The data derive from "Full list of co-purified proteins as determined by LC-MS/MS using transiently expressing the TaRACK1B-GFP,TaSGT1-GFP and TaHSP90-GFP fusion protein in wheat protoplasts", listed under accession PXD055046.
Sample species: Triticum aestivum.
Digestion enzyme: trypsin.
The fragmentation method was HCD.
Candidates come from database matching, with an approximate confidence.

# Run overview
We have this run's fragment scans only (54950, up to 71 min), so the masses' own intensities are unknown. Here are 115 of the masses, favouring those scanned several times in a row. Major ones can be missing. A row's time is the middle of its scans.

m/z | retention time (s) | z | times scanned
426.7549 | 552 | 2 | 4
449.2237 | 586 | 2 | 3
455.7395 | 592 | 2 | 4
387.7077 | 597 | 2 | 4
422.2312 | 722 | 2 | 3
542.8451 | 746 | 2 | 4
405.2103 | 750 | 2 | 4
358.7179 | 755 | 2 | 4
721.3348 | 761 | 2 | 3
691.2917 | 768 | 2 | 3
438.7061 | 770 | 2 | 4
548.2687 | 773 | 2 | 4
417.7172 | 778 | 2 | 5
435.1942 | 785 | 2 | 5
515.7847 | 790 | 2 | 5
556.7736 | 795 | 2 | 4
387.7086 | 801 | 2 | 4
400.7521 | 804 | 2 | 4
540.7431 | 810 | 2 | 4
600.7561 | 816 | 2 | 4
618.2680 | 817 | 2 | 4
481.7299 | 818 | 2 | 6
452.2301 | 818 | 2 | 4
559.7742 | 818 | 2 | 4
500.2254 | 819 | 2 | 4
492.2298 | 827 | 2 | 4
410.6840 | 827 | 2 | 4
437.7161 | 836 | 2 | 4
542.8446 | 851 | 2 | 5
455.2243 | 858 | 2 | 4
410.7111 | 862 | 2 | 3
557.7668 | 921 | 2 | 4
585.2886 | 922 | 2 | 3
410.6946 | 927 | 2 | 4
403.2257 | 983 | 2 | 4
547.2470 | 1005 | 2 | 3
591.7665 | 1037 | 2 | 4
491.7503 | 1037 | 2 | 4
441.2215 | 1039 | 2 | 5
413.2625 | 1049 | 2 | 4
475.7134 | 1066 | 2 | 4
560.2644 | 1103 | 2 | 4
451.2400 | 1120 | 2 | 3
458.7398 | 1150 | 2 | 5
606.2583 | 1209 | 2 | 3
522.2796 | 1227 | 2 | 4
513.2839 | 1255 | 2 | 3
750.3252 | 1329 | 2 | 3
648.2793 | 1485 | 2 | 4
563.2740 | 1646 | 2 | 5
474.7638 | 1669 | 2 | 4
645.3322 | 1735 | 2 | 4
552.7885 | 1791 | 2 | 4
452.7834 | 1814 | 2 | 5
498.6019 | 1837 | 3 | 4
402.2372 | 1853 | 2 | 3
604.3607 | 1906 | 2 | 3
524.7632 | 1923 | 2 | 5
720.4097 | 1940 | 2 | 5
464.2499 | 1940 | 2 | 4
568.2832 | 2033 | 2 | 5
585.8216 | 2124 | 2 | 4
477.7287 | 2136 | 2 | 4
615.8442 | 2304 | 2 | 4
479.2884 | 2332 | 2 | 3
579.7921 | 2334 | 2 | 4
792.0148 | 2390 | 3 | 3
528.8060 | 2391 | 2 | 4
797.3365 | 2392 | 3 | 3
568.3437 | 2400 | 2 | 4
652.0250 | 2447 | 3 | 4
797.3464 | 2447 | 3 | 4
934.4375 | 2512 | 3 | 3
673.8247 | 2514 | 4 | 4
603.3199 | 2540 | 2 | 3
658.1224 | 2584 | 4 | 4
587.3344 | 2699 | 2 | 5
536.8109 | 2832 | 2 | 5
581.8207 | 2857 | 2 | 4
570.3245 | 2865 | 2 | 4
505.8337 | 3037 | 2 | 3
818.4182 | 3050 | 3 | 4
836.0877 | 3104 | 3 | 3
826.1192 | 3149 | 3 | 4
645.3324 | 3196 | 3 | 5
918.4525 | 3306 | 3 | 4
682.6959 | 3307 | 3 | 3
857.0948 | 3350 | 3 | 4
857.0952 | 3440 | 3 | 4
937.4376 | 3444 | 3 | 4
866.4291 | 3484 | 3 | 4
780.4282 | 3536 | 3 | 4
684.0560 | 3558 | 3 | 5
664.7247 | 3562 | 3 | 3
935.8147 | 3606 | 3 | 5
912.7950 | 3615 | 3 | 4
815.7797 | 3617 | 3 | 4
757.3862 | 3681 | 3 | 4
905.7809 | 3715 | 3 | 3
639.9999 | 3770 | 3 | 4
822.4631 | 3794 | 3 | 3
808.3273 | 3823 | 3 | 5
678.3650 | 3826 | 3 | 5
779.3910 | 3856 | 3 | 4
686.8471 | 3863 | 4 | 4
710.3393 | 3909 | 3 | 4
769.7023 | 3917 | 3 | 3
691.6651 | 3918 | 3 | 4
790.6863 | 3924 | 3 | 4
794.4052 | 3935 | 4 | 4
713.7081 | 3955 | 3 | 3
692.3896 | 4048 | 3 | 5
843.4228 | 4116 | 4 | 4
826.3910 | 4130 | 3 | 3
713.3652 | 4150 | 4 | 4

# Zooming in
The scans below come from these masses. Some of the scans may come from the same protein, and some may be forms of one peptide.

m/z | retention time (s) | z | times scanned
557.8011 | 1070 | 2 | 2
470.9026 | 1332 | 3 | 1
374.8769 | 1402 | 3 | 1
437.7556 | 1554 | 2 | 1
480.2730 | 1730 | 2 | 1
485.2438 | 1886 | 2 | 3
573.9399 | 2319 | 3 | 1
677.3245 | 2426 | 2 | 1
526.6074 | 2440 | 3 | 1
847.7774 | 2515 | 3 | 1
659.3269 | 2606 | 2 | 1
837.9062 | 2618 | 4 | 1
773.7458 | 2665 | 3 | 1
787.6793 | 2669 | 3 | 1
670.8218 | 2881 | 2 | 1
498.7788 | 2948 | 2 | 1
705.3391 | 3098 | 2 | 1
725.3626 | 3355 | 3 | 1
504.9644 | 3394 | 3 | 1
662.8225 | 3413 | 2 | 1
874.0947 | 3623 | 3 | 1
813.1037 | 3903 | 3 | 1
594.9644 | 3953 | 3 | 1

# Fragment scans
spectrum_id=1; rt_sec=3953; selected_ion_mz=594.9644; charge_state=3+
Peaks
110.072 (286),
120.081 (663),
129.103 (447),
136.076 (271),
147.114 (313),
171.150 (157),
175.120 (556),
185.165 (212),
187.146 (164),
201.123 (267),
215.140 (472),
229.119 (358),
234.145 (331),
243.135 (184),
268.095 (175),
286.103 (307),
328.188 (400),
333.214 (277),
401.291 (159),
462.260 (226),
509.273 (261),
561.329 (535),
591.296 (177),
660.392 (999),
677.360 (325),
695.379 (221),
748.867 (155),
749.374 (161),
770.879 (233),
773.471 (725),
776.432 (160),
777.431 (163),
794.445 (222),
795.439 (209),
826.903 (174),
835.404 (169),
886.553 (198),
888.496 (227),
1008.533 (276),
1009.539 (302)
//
Suggested sequence: IESIDSLTNLEEIIR with a calcium ion in place of two protons (+37.947 Da) (unlocalised)
Probability correct: 25%
Other possibilities: none
Source protein: Pyruvate kinase (CAMPLR22A2D_LOCUS2303, A0A7H4LGF5), if the peptide is right
Annotation: y1 = 175.120 | a2 = 215.140 | b2 = 243.135 | y3 = 401.291 | y13²⁺ = 770.879 | y14²⁺ = 835.404

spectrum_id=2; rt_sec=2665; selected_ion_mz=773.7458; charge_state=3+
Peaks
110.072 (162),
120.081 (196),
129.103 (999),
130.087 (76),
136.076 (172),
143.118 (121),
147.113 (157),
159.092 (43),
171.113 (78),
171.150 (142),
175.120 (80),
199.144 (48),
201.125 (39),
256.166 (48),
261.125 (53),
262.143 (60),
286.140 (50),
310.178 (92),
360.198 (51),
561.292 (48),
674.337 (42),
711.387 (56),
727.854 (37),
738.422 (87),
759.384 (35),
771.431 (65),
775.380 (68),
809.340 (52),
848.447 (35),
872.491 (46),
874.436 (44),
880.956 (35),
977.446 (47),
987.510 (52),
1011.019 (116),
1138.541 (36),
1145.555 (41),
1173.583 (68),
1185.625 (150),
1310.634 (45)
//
Suggested sequence: GLKPYVTLHHWDTPLGLEDK
Probability correct: 99%
Other possibilities: none
Source protein: Uncharacterized protein (LOC123112412, A0A3B6LP26)
Annotation: immonium H = 110.072 | y1-H2O = 129.103 | y1-NH3 = 130.087 | immonium Y = 136.076 | a2 = 143.118 | y1 = 147.113 | immonium W = 159.092 | b2 = 171.113 | y2 = 262.143 | y5 = 561.292 | int(PYVTLH) = 711.387 | y7 = 771.431 | y8 = 872.491 | y15²⁺ = 880.956 | y9 = 987.510 | y17²⁺ = 1011.019 | y10 = 1173.583 | y11 = 1310.634

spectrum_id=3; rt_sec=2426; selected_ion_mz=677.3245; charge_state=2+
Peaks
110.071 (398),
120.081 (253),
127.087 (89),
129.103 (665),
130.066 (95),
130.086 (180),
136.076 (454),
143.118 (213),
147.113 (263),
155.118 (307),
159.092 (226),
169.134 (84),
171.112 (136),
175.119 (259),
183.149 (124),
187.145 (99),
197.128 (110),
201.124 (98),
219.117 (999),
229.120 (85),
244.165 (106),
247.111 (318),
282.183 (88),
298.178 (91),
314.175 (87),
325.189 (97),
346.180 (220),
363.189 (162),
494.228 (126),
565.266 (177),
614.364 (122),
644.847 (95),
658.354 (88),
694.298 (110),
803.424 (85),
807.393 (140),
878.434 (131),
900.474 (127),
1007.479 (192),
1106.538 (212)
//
Suggested sequence: M(ox)VVEALEAMSEK at M+1
Probability correct: 99%
Other possibilities: none
Source protein: glycine--tRNA ligase (LOC123170395, A0A3B6TJ13)
Annotation: y1-H2O = 129.103 | y1-NH3 = 130.086 | y1 = 147.113 | int(VE-CO) = 201.124 | a2 = 219.117 | int(VE) = 229.120 | b2 = 247.111 | b3-CH4SO = 282.183 | b3 = 346.180 | y3 = 363.189 | y4 = 494.228 | y5 = 565.266 | y7 = 807.393 | y8 = 878.434 | y9 = 1007.479 | y10 = 1106.538

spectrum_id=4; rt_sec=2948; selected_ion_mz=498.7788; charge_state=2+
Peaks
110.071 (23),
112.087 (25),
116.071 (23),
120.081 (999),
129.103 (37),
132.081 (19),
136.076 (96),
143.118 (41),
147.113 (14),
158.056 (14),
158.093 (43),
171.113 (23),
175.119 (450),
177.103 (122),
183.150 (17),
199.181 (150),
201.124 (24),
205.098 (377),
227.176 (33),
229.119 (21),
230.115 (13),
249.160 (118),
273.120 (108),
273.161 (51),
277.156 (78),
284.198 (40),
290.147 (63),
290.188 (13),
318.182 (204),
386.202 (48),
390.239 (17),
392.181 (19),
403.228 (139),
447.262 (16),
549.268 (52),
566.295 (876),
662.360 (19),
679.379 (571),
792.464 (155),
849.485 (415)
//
Suggested sequence: FGLIYIDR
Probability correct: 99%
Other possibilities: none
Source protein: Uncharacterized protein (LOC123112412, A0A3B6LP26)
Annotation: immonium R-NH3 = 112.087 | immonium F = 120.081 | immonium Y = 136.076 | int(GL-CO) = 143.118 | y1-NH3 = 158.093 | int(GL) = 171.113 | y1 = 175.119 | a2 = 177.103 | int(LI-CO) = 199.181 | int(ID-CO) = 201.124 | b2 = 205.098 | int(LI) = 227.176 | int(ID) = 229.119 | int(IY-CO) = 249.160 | y2-NH3 = 273.120 | int(IY) = 277.156 | int(GLI) = 284.198 | y2 = 290.147 | a3 = 290.188 | b3 = 318.182 | y3-NH3 = 386.202 | int(LIY) = 390.239 | int(YID) = 392.181 | y3 = 403.228 | int(GLIY) = 447.262 | y4-NH3 = 549.268 | y4 = 566.295 | y5 = 679.379 | y6 = 792.464 | y7 = 849.485

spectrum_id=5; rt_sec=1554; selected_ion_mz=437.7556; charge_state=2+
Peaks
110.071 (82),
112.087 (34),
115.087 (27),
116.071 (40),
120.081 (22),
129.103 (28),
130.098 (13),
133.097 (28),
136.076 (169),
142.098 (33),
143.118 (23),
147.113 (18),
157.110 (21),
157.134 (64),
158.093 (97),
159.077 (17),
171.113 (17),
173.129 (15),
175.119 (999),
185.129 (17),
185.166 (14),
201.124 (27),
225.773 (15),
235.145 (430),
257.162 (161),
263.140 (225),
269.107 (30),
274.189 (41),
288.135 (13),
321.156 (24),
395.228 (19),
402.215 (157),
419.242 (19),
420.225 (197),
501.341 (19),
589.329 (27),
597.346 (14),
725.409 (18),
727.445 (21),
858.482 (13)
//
Suggested sequence: GSDIAVIAK at M+1
Probability correct: 45%
Other possibilities: none
Source protein: Pyruvate kinase (CAMPLR22A2D_LOCUS2303, A0A7H4LGF5), if the peptide is right
Annotation: y1-H2O = 129.103 | y1 = 147.113 | y2-NH3 = 201.124 | y5 = 501.341

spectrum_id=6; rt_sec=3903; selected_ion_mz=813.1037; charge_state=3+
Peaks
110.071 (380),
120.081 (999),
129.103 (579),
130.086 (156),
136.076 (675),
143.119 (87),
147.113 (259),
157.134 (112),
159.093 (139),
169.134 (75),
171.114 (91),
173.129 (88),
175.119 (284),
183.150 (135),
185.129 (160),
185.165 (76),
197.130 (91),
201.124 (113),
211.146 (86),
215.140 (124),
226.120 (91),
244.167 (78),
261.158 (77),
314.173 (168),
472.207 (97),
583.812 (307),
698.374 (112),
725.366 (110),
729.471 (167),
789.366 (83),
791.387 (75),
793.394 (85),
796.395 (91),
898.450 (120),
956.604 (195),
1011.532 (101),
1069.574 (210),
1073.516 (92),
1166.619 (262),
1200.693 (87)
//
Suggested sequence: LAEIPTGTDIIFPPDGQGLQLNK
Probability correct: 90%
Other possibilities: none
Source protein: 26S proteasome non-ATPase regulatory subunit 5 (LOC123183022, A0A3B6A134)
Annotation: immonium F = 120.081 | y1-H2O = 129.103 | y1-NH3 = 130.086 | int(GL-CO) = 143.119 | y1 = 147.113 | a2 = 157.134 | int(GL) = 171.114 | int(IP-CO) = 183.150 | b2 = 185.129 | int(IP) = 211.146 | y2 = 261.158 | b3 = 314.173 | int(PTGTD) = 472.207 | y11²⁺ = 583.812 | b9 = 898.450 | b10 = 1011.532 | y10 = 1069.574 | y11 = 1166.619

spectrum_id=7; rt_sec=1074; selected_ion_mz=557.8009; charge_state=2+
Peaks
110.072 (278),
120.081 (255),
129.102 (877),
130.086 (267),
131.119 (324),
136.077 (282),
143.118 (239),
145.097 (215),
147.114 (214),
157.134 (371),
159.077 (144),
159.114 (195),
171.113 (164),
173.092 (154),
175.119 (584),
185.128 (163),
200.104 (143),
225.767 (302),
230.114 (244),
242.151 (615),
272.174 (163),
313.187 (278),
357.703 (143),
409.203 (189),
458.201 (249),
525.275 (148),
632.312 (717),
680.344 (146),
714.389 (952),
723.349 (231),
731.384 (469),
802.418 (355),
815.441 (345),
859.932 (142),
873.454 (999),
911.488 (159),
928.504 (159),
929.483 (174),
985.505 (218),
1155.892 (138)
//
Suggested sequence: LQAAVGSGGGAAR
Probability correct: 90%
Other possibilities: none
Source protein: glycine--tRNA ligase (LOC123170395, A0A3B6TJ13)
Annotation: y1 = 175.119 | int(GAA) = 200.104 | b2 = 242.151 | b3 = 313.187 | y8 = 632.312 | y9 = 731.384 | y10 = 802.418 | y11 = 873.454

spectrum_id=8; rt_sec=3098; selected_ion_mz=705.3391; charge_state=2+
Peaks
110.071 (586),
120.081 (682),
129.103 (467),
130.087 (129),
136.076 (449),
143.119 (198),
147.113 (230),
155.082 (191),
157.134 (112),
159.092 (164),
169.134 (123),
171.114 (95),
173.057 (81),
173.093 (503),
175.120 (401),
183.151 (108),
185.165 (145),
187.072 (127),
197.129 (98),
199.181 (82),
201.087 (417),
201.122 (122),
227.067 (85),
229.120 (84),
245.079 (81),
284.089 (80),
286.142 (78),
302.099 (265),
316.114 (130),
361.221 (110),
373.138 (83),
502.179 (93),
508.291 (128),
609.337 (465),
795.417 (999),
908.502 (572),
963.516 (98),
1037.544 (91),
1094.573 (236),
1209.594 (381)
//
Suggested sequence: AEDGEIWTFSVR
Probability correct: 99%
Other possibilities: none
Source protein: Pyruvate kinase (CAMPLR22A2D_LOCUS2303, A0A7H4LGF5)
Annotation: immonium F = 120.081 | immonium W = 159.092 | int(DG) = 173.057 | a2 = 173.093 | y1 = 175.120 | int(GE) = 187.072 | b2 = 201.087 | int(ED-H2O) = 227.067 | int(ED) = 245.079 | int(EDG-H2O) = 284.089 | int(EDG) = 302.099 | b3 = 316.114 | y3 = 361.221 | b4 = 373.138 | b5 = 502.179 | y4 = 508.291 | y5 = 609.337 | y6 = 795.417 | y7 = 908.502 | y8 = 1037.544 | y9 = 1094.573 | y10 = 1209.594

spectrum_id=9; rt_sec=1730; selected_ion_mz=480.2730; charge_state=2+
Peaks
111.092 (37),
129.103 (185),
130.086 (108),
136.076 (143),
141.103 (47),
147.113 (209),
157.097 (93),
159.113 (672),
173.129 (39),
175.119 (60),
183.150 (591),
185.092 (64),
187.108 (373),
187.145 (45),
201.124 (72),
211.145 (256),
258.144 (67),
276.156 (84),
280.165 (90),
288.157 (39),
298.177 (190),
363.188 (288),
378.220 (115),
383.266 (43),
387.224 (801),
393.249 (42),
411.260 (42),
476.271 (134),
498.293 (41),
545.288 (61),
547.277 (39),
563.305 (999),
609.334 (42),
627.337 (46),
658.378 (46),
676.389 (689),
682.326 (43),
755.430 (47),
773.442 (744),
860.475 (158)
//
Suggested sequence: VSPLSLSEK
Probability correct: 99%
Other possibilities: none
Source protein: Small ribosomal subunit protein uS14c (rps14, Q95H62)
Annotation: y1-H2O = 129.103 | y1-NH3 = 130.086 | y1 = 147.113 | int(SP-CO) = 157.097 | a2 = 159.113 | int(LS-CO) = 173.129 | int(PL-CO) = 183.150 | int(SP) = 185.092 | b2 = 187.108 | int(LS) = 201.124 | int(PL) = 211.145 | y2-H2O = 258.144 | y2 = 276.156 | int(SPL-H2O) = 280.165 | int(SLS) = 288.157 | int(SPL) = 298.177 | y3 = 363.188 | y7-H2O²⁺ = 378.220 | y7²⁺ = 387.224 | int(PLSL) = 411.260 | y4 = 476.271 | int(PLSLS) = 498.293 | y5 = 563.305 | int(PLSLSE) = 627.337 | y6-H2O = 658.378 | y6 = 676.389 | y7-H2O = 755.430 | y7 = 773.442 | y8 = 860.475

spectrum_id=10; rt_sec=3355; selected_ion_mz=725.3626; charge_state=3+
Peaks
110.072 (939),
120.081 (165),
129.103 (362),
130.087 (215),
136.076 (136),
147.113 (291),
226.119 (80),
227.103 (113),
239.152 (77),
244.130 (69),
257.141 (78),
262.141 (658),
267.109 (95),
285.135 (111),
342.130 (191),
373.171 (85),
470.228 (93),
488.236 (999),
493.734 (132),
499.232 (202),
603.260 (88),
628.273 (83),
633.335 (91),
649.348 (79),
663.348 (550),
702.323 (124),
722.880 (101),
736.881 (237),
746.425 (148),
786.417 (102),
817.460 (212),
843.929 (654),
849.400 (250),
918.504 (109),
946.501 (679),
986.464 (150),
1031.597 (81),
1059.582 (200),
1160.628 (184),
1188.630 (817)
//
Suggested sequence: VREFTLAEIEHFVDPEDK
Probability correct: 99%
Other possibilities: none
Source protein: glycine--tRNA ligase (LOC123170395, A0A3B6TJ13)
Annotation: immonium H = 110.072 | immonium F = 120.081 | y1-H2O = 129.103 | y1-NH3 = 130.087 | y1 = 147.113 | int(PE) = 227.103 | b2-NH3 = 239.152 | y2-H2O = 244.130 | int(HF-CO) = 257.141 | y2 = 262.141 | int(EH) = 267.109 | int(HF) = 285.135 | int(DPE) = 342.130 | y3-H2O = 373.171 | y4-H2O = 470.228 | y4 = 488.236 | y8²⁺ = 493.734 | int(HFVD) = 499.232 | y5 = 603.260 | b5 = 633.335 | b11²⁺ = 663.348 | b12²⁺ = 736.881 | b6 = 746.425 | b13²⁺ = 786.417 | b7 = 817.460 | b14²⁺ = 843.929 | y7 = 849.400 | a8 = 918.504 | b8 = 946.501 | y8 = 986.464 | a9 = 1031.597 | b9 = 1059.582 | a10 = 1160.628 | b10 = 1188.630

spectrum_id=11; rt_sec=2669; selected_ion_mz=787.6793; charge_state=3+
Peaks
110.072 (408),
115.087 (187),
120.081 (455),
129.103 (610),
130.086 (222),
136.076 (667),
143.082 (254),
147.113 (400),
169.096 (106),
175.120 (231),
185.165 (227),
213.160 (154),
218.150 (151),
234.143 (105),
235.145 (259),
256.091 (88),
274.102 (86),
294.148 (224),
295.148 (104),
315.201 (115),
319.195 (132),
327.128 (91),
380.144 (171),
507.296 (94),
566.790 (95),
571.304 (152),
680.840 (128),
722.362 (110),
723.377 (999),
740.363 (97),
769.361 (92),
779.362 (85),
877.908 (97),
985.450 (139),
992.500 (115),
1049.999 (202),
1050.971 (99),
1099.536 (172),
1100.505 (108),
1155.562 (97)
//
Suggested sequence: AAADSAFEDSDDAEYFHVSVSK
Probability correct: 50%
Other possibilities: none
Source protein: Exportin-4 (CFC21_011268, A0A9R1IVJ9), if the peptide is right
Annotation: immonium H = 110.072 | a2 = 115.087 | immonium F = 120.081 | y1-H2O = 129.103 | y1-NH3 = 130.086 | immonium Y = 136.076 | b2 = 143.082 | y1 = 147.113 | y2 = 234.143 | int(ADS-H2O) = 256.091 | int(ADS) = 274.102 | y3-H2O = 315.201

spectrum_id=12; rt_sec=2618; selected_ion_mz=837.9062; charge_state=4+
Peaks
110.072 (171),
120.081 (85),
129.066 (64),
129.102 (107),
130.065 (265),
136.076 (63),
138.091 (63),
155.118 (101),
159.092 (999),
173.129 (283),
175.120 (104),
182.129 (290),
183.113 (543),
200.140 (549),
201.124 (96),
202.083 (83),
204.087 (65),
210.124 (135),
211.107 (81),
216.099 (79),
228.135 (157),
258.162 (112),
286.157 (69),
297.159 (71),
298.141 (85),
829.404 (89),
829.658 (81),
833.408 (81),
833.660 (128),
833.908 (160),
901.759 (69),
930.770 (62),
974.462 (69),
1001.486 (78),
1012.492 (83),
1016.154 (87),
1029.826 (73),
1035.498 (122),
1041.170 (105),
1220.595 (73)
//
Suggested sequence: unknown

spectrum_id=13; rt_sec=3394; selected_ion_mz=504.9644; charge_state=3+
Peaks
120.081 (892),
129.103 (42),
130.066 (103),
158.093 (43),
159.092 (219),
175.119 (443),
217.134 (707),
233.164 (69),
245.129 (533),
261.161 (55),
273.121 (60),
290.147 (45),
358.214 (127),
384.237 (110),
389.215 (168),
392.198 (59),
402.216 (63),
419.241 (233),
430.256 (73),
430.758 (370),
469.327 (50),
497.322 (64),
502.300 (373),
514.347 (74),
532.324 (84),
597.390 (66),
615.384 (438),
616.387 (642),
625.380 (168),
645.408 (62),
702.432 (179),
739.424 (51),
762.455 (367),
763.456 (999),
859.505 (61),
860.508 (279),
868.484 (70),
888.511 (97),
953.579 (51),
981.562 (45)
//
Suggested sequence: RLNLQWGLIPFR
Probability correct: 99%
Other possibilities: none
Source protein: Pyruvate kinase (CAMPLR22A2D_LOCUS2303, A0A7H4LGF5)
Annotation: immonium F = 120.081 | y1-NH3 = 158.093 | immonium W = 159.092 | y1 = 175.119 | int(IPF) = 358.214 | b3 = 384.237 | y3-NH3 = 402.216 | y3 = 419.241 | a4 = 469.327 | b4 = 497.322 | y4 = 532.324 | b5 = 625.380 | y5 = 645.408 | y6 = 702.432 | b7 = 868.484 | y7 = 888.511 | b8 = 981.562

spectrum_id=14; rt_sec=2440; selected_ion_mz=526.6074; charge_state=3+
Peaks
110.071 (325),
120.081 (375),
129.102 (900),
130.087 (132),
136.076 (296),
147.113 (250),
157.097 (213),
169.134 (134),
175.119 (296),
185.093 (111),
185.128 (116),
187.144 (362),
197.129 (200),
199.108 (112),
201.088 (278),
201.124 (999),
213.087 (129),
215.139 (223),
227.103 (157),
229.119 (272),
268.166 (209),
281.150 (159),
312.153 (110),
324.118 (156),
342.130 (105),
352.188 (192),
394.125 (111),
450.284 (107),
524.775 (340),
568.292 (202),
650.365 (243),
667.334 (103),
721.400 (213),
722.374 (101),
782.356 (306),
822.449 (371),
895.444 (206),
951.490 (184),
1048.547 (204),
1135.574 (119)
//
Suggested sequence: DLTLSPETAAEFKR
Probability correct: 99%
Other possibilities: none
Source protein: glycine--tRNA ligase (LOC123170395, A0A3B6TJ13)
Annotation: immonium F = 120.081 | int(SP-CO) = 157.097 | y1 = 175.119 | int(SP) = 185.093 | int(LT-CO) = 187.144 | int(LT-H2O) = 197.129 | int(PE-CO) = 199.108 | int(AE) = 201.088 | a2 = 201.124 | int(LT) = 215.139 | int(PE) = 227.103 | b2 = 229.119 | b3-H2O = 312.153 | y3 = 450.284 | y9²⁺ = 524.775 | y10²⁺ = 568.292 | y5 = 650.365 | y6 = 721.400 | y7 = 822.449 | y8 = 951.490 | y9 = 1048.547 | y10 = 1135.574

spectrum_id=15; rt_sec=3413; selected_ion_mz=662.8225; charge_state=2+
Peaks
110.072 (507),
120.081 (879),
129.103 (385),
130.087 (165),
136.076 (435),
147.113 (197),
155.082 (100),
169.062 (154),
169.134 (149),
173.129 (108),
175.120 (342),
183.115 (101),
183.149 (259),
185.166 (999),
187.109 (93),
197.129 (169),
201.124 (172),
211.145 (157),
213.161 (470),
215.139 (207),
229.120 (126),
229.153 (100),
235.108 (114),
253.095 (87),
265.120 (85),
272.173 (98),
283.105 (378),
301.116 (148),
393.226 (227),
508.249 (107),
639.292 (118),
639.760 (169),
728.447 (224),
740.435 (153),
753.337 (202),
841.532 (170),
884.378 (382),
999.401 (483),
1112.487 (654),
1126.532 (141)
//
Suggested sequence: LVLDMNMDAFR
Probability correct: 99%
Other possibilities: none
Source protein: Uncharacterized protein (LOC123112412, A0A3B6LP26)
Annotation: immonium F = 120.081 | y1 = 175.120 | a2 = 185.166 | int(LD-CO) = 201.124 | b2 = 213.161 | int(LD) = 229.120 | y3 = 393.226 | y4 = 508.249 | y5 = 639.292 | y6 = 753.337 | y7 = 884.378 | y8 = 999.401 | y9 = 1112.487

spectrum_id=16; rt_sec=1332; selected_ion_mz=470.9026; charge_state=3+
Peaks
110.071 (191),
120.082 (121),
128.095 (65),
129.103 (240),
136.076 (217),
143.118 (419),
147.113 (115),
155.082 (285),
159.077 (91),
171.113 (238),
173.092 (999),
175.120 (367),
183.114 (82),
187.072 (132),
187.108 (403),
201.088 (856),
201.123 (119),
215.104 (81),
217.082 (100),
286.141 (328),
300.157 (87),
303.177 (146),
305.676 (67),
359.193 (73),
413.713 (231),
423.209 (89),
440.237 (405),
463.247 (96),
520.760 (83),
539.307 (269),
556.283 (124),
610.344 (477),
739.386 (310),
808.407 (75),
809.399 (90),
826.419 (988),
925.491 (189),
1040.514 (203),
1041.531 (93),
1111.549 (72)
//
Suggested sequence: AEVADVSEAVHQR
Probability correct: 99%
Other possibilities: none
Source protein: Pyruvate kinase (CAMPLR22A2D_LOCUS2303, A0A7H4LGF5)
Annotation: immonium H = 110.071 | int(VA-CO) = 143.118 | int(AD-CO) = 159.077 | int(VA) = 171.113 | a2 = 173.092 | y1 = 175.120 | int(AD) = 187.072 | int(VS) = 187.108 | b2 = 201.088 | int(DV) = 215.104 | int(SE) = 217.082 | int(VAD) = 286.141 | b3 = 300.157 | y2 = 303.177 | y5²⁺ = 305.676 | y7²⁺ = 413.713 | y3-NH3 = 423.209 | y3 = 440.237 | y8²⁺ = 463.247 | y9²⁺ = 520.760 | y4 = 539.307 | y10²⁺ = 556.283 | y5 = 610.344 | y6 = 739.386 | y7-H2O = 808.407 | y7-NH3 = 809.399 | y7 = 826.419 | y8 = 925.491 | y9 = 1040.514 | y10 = 1111.549

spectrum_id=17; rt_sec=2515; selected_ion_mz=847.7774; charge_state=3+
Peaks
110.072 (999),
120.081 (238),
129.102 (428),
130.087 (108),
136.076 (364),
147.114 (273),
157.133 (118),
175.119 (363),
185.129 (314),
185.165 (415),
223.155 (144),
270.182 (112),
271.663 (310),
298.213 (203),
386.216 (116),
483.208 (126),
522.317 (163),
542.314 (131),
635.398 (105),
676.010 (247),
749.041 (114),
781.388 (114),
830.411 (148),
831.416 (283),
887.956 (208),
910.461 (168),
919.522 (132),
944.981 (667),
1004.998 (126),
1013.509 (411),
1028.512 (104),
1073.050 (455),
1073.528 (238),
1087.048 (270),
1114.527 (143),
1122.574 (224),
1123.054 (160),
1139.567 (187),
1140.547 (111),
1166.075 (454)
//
Suggested sequence: LALAFHNLTSSNNLSSTLDRPNR
Probability correct: 90%
Other possibilities: none
Source protein: Exportin-4 (CFC21_011268, A0A9R1IVJ9)
Annotation: immonium H = 110.072 | immonium F = 120.081 | a2 = 157.133 | y1 = 175.119 | b2 = 185.129 | y4²⁺ = 271.663 | b3 = 298.213 | y3 = 386.216 | y4 = 542.314 | y15²⁺ = 831.416 | y16²⁺ = 887.956 | y17²⁺ = 944.981 | y18-NH3²⁺ = 1004.998 | y18²⁺ = 1013.509 | y9-NH3 = 1028.512 | y19²⁺ = 1087.048

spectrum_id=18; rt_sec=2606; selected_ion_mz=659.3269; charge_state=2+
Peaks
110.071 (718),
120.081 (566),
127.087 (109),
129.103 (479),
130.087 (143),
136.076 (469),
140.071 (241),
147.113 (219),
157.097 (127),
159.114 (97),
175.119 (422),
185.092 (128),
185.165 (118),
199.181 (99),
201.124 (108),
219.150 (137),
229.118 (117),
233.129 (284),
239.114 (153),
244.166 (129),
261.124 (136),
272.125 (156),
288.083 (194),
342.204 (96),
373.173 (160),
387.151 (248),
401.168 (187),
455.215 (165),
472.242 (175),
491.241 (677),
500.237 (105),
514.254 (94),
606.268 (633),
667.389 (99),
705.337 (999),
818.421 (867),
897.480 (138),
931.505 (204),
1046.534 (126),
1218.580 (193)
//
Suggested sequence: VGDDLLVDGGMAR
Probability correct: 99%
Other possibilities: none
Source protein: Pyruvate kinase (CAMPLR22A2D_LOCUS2303, A0A7H4LGF5)
Annotation: a2 = 129.103 | b2 = 157.097 | y1 = 175.119 | int(DL-CO) = 201.124 | int(DL) = 229.118 | b3 = 272.125 | int(GDD) = 288.083 | int(DLL) = 342.204 | b4 = 387.151 | int(GDDL) = 401.168 | a5 = 472.242 | y5 = 491.241 | b5 = 500.237 | y6 = 606.268 | y7 = 705.337 | y8 = 818.421 | y9 = 931.505 | y10 = 1046.534 | y12 = 1218.580

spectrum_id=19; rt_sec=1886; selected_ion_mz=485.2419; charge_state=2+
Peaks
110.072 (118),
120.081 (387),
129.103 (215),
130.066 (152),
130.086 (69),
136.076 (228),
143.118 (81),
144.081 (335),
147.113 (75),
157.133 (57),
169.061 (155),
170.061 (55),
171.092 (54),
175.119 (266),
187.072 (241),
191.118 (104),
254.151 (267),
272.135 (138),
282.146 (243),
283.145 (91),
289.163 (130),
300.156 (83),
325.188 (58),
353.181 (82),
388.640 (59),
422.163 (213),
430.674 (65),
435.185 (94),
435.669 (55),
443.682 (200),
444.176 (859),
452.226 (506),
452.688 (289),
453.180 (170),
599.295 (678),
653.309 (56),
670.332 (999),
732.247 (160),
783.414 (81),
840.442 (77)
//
Suggested sequence: EGIAFYNR
Probability correct: 99%
Other possibilities: none
Source protein: Uncharacterized protein (LOC123112412, A0A3B6LP26)
Annotation: immonium F = 120.081 | immonium Y = 136.076 | b2-H2O = 169.061 | y1 = 175.119 | b2 = 187.072 | y2-NH3 = 272.135 | b3-H2O = 282.146 | y2 = 289.163 | b3 = 300.156 | b4-H2O = 353.181 | y3 = 452.226 | y4 = 599.295 | y5-NH3 = 653.309 | y5 = 670.332 | y6 = 783.414 | y7 = 840.442

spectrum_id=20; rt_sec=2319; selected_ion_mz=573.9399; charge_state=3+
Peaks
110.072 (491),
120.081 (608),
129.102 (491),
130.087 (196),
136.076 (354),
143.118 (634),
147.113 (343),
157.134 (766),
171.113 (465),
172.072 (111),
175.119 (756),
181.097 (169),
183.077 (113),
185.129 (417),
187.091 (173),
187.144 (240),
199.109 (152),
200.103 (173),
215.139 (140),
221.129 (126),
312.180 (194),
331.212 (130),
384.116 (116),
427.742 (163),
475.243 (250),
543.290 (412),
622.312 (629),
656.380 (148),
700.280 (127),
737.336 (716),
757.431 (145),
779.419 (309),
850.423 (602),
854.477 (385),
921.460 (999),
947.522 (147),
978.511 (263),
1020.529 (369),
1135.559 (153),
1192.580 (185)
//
Suggested sequence: IADGGNGDVALDFYHR
Probability correct: 99%
Other possibilities: none
Source protein: Uncharacterized protein (LOC123112412, A0A3B6LP26)
Annotation: immonium H = 110.072 | immonium F = 120.081 | immonium Y = 136.076 | int(VA-CO) = 143.118 | a2 = 157.134 | int(VA) = 171.113 | int(GN) = 172.072 | y1 = 175.119 | b2 = 185.129 | y2 = 312.180 | y3 = 475.243 | y4 = 622.312 | y5 = 737.336 | y6 = 850.423 | y7 = 921.460 | y8 = 1020.529 | y9 = 1135.559 | y10 = 1192.580

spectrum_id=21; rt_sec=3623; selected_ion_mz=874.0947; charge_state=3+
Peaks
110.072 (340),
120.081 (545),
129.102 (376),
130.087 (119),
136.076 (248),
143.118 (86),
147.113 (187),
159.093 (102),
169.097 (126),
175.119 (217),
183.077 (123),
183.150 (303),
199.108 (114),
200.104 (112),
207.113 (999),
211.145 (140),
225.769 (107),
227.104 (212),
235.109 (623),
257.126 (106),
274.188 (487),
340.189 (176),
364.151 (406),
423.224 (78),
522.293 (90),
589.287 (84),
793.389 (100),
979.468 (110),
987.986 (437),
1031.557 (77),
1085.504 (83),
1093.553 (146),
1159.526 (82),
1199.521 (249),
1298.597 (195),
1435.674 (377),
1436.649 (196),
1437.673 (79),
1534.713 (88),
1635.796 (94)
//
Suggested sequence: SFEAPLPELTVHVNYEGFAEDVR at M+1
Probability correct: 99%
Other possibilities: none
Source protein: Pyruvate kinase (CAMPLR22A2D_LOCUS2303, A0A7H4LGF5)
Annotation: immonium H = 110.072 | immonium F = 120.081 | immonium Y = 136.076 | int(AP) = 169.097 | y1 = 175.119 | int(PL-CO) = 183.150 | int(PE-CO) = 199.108 | a2 = 207.113 | int(PL) = 211.145 | int(PE) = 227.104 | b2 = 235.109 | y2 = 274.188 | int(LPE) = 340.189 | b3 = 364.151 | y5 = 589.287 | y7 = 793.389 | y17-NH3²⁺ = 979.468 | y17²⁺ = 987.986 | y9 = 1085.504 | y10 = 1199.521 | y11 = 1298.597 | y12 = 1435.674 | y13 = 1534.713 | y14 = 1635.796

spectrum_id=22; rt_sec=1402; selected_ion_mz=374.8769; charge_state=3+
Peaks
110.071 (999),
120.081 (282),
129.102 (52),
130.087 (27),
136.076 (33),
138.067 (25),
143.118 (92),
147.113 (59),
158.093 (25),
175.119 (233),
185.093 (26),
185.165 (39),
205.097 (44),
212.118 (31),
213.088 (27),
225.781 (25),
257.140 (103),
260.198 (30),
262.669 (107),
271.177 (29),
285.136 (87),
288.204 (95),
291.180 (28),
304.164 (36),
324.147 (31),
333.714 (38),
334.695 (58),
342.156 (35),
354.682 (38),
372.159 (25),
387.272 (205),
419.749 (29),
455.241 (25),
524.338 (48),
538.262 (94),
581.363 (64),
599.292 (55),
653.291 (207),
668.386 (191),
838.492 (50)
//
Suggested sequence: HFGLSGHVLR
Probability correct: 99%
Other possibilities: none
Source protein: Small ribosomal subunit protein uS14c (rps14, Q95H62)
Annotation: immonium H = 110.071 | immonium F = 120.081 | y1-NH3 = 158.093 | y1 = 175.119 | int(FG) = 205.097 | a2 = 257.140 | y4²⁺ = 262.669 | y2-NH3 = 271.177 | b2 = 285.136 | y2 = 288.204 | y5²⁺ = 291.180 | b3-H2O = 324.147 | y6²⁺ = 334.695 | b3 = 342.156 | y3 = 387.272 | y8²⁺ = 419.749 | b4 = 455.241 | b6 = 599.292 | y6 = 668.386 | y8 = 838.492

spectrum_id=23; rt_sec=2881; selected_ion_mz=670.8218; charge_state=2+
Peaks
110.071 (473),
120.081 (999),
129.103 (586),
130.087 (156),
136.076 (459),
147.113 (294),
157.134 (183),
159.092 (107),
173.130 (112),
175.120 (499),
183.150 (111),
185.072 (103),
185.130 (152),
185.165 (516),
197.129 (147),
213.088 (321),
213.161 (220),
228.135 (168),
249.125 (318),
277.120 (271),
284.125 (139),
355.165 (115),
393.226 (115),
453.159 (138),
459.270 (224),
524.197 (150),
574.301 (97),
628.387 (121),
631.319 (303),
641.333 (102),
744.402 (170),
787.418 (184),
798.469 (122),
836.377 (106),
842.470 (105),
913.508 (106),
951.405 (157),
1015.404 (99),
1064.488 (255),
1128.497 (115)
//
Compared with scan 15, this peptide measures about 16.00 Da heavier. Recurring here: that scan's b2, y1 and y3. Moved by the same mass: scan 15's y8 to 1015.404.
Suggested sequence: LVLDM(ox)NMDAFR
Probability correct: 60%
Other possibilities: LVLDMNM(ox)DAFR (25%)
The site of the modification is ambiguous.
Source protein: Uncharacterized protein (LOC123112412, A0A3B6LP26)
Annotation (top candidate): immonium F = 120.081 | y1 = 175.120 | a2 = 185.165 | b2 = 213.161 | y3 = 393.226 | y7-CH4SO = 836.377 | y8-CH4SO = 951.405 | y8 = 1015.404 | y9-CH4SO = 1064.488

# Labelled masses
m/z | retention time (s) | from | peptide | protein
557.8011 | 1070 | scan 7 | LQAAVGSGGGAAR | glycine--tRNA ligase (A0A3B6TJ13)
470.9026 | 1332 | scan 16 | AEVADVSEAVHQR | Pyruvate kinase (A0A7H4LGF5)
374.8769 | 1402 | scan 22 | HFGLSGHVLR | rps14
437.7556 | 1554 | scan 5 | GSDIAVIAK at M+1 (only a guess) | Pyruvate kinase (A0A7H4LGF5), if the peptide is right
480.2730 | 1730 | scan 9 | VSPLSLSEK | rps14
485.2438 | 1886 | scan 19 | EGIAFYNR | Uncharacterized protein (A0A3B6LP26)
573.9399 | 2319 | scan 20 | IADGGNGDVALDFYHR | Uncharacterized protein (A0A3B6LP26)
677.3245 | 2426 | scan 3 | M(ox)VVEALEAMSEK at M+1 | glycine--tRNA ligase (A0A3B6TJ13)
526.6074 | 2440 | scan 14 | DLTLSPETAAEFKR | glycine--tRNA ligase (A0A3B6TJ13)
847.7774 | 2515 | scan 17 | LALAFHNLTSSNNLSSTLDRPNR | Exportin-4 (A0A9R1IVJ9)
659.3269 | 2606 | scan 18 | VGDDLLVDGGMAR | Pyruvate kinase (A0A7H4LGF5)
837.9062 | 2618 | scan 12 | no label | -
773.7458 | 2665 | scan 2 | GLKPYVTLHHWDTPLGLEDK | Uncharacterized protein (A0A3B6LP26)
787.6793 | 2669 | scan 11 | AAADSAFEDSDDAEYFHVSVSK (only a guess) | Exportin-4 (A0A9R1IVJ9), if the peptide is right
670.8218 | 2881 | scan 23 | LVLDM(ox)NMDAFR (site uncertain) | Uncharacterized protein (A0A3B6LP26)
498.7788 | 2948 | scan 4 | FGLIYIDR | Uncharacterized protein (A0A3B6LP26)
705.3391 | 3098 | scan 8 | AEDGEIWTFSVR | Pyruvate kinase (A0A7H4LGF5)
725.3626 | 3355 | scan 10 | VREFTLAEIEHFVDPEDK | glycine--tRNA ligase (A0A3B6TJ13)
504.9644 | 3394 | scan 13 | RLNLQWGLIPFR | Pyruvate kinase (A0A7H4LGF5)
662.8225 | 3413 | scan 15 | LVLDMNMDAFR | Uncharacterized protein (A0A3B6LP26)
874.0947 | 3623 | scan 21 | SFEAPLPELTVHVNYEGFAEDVR at M+1 | Pyruvate kinase (A0A7H4LGF5)
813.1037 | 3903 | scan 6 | LAEIPTGTDIIFPPDGQGLQLNK | 26S proteasome non-ATPase regulatory subunit 5 (A0A3B6A134)
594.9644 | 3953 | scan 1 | IESIDSLTNLEEIIR with a calcium ion in place of two protons (+37.947 Da) (unlocalised) (only a guess) | Pyruvate kinase (A0A7H4LGF5), if the peptide is right

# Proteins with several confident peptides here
- Scans 2, 4, 15, 19, 20 and 23: 5 peptides of Uncharacterized protein (LOC123112412, A0A3B6LP26). These scans cover residues 86-101, 108-118, 139-146, 155-174 and 490-497 of its 517 residues.
- Scans 3, 7, 10 and 14: 4 peptides of glycine--tRNA ligase (LOC123170395, A0A3B6TJ13). These scans cover residues 113-125, 237-250, 352-369 and 523-534 of its 742 residues.
- Scans 8, 13, 16, 18 and 21: 5 peptides of Pyruvate kinase (CAMPLR22A2D_LOCUS2303, A0A7H4LGF5). These scans cover residues 174-221, 391-403 and 513-524 of its 584 residues. Scans 1 and 5 may belong here too.
- Scans 9 and 22: 2 peptides of Small ribosomal subunit protein uS14c (rps14, Q95H62). These scans cover residues 35-43 and 78-87 of its 103 residues.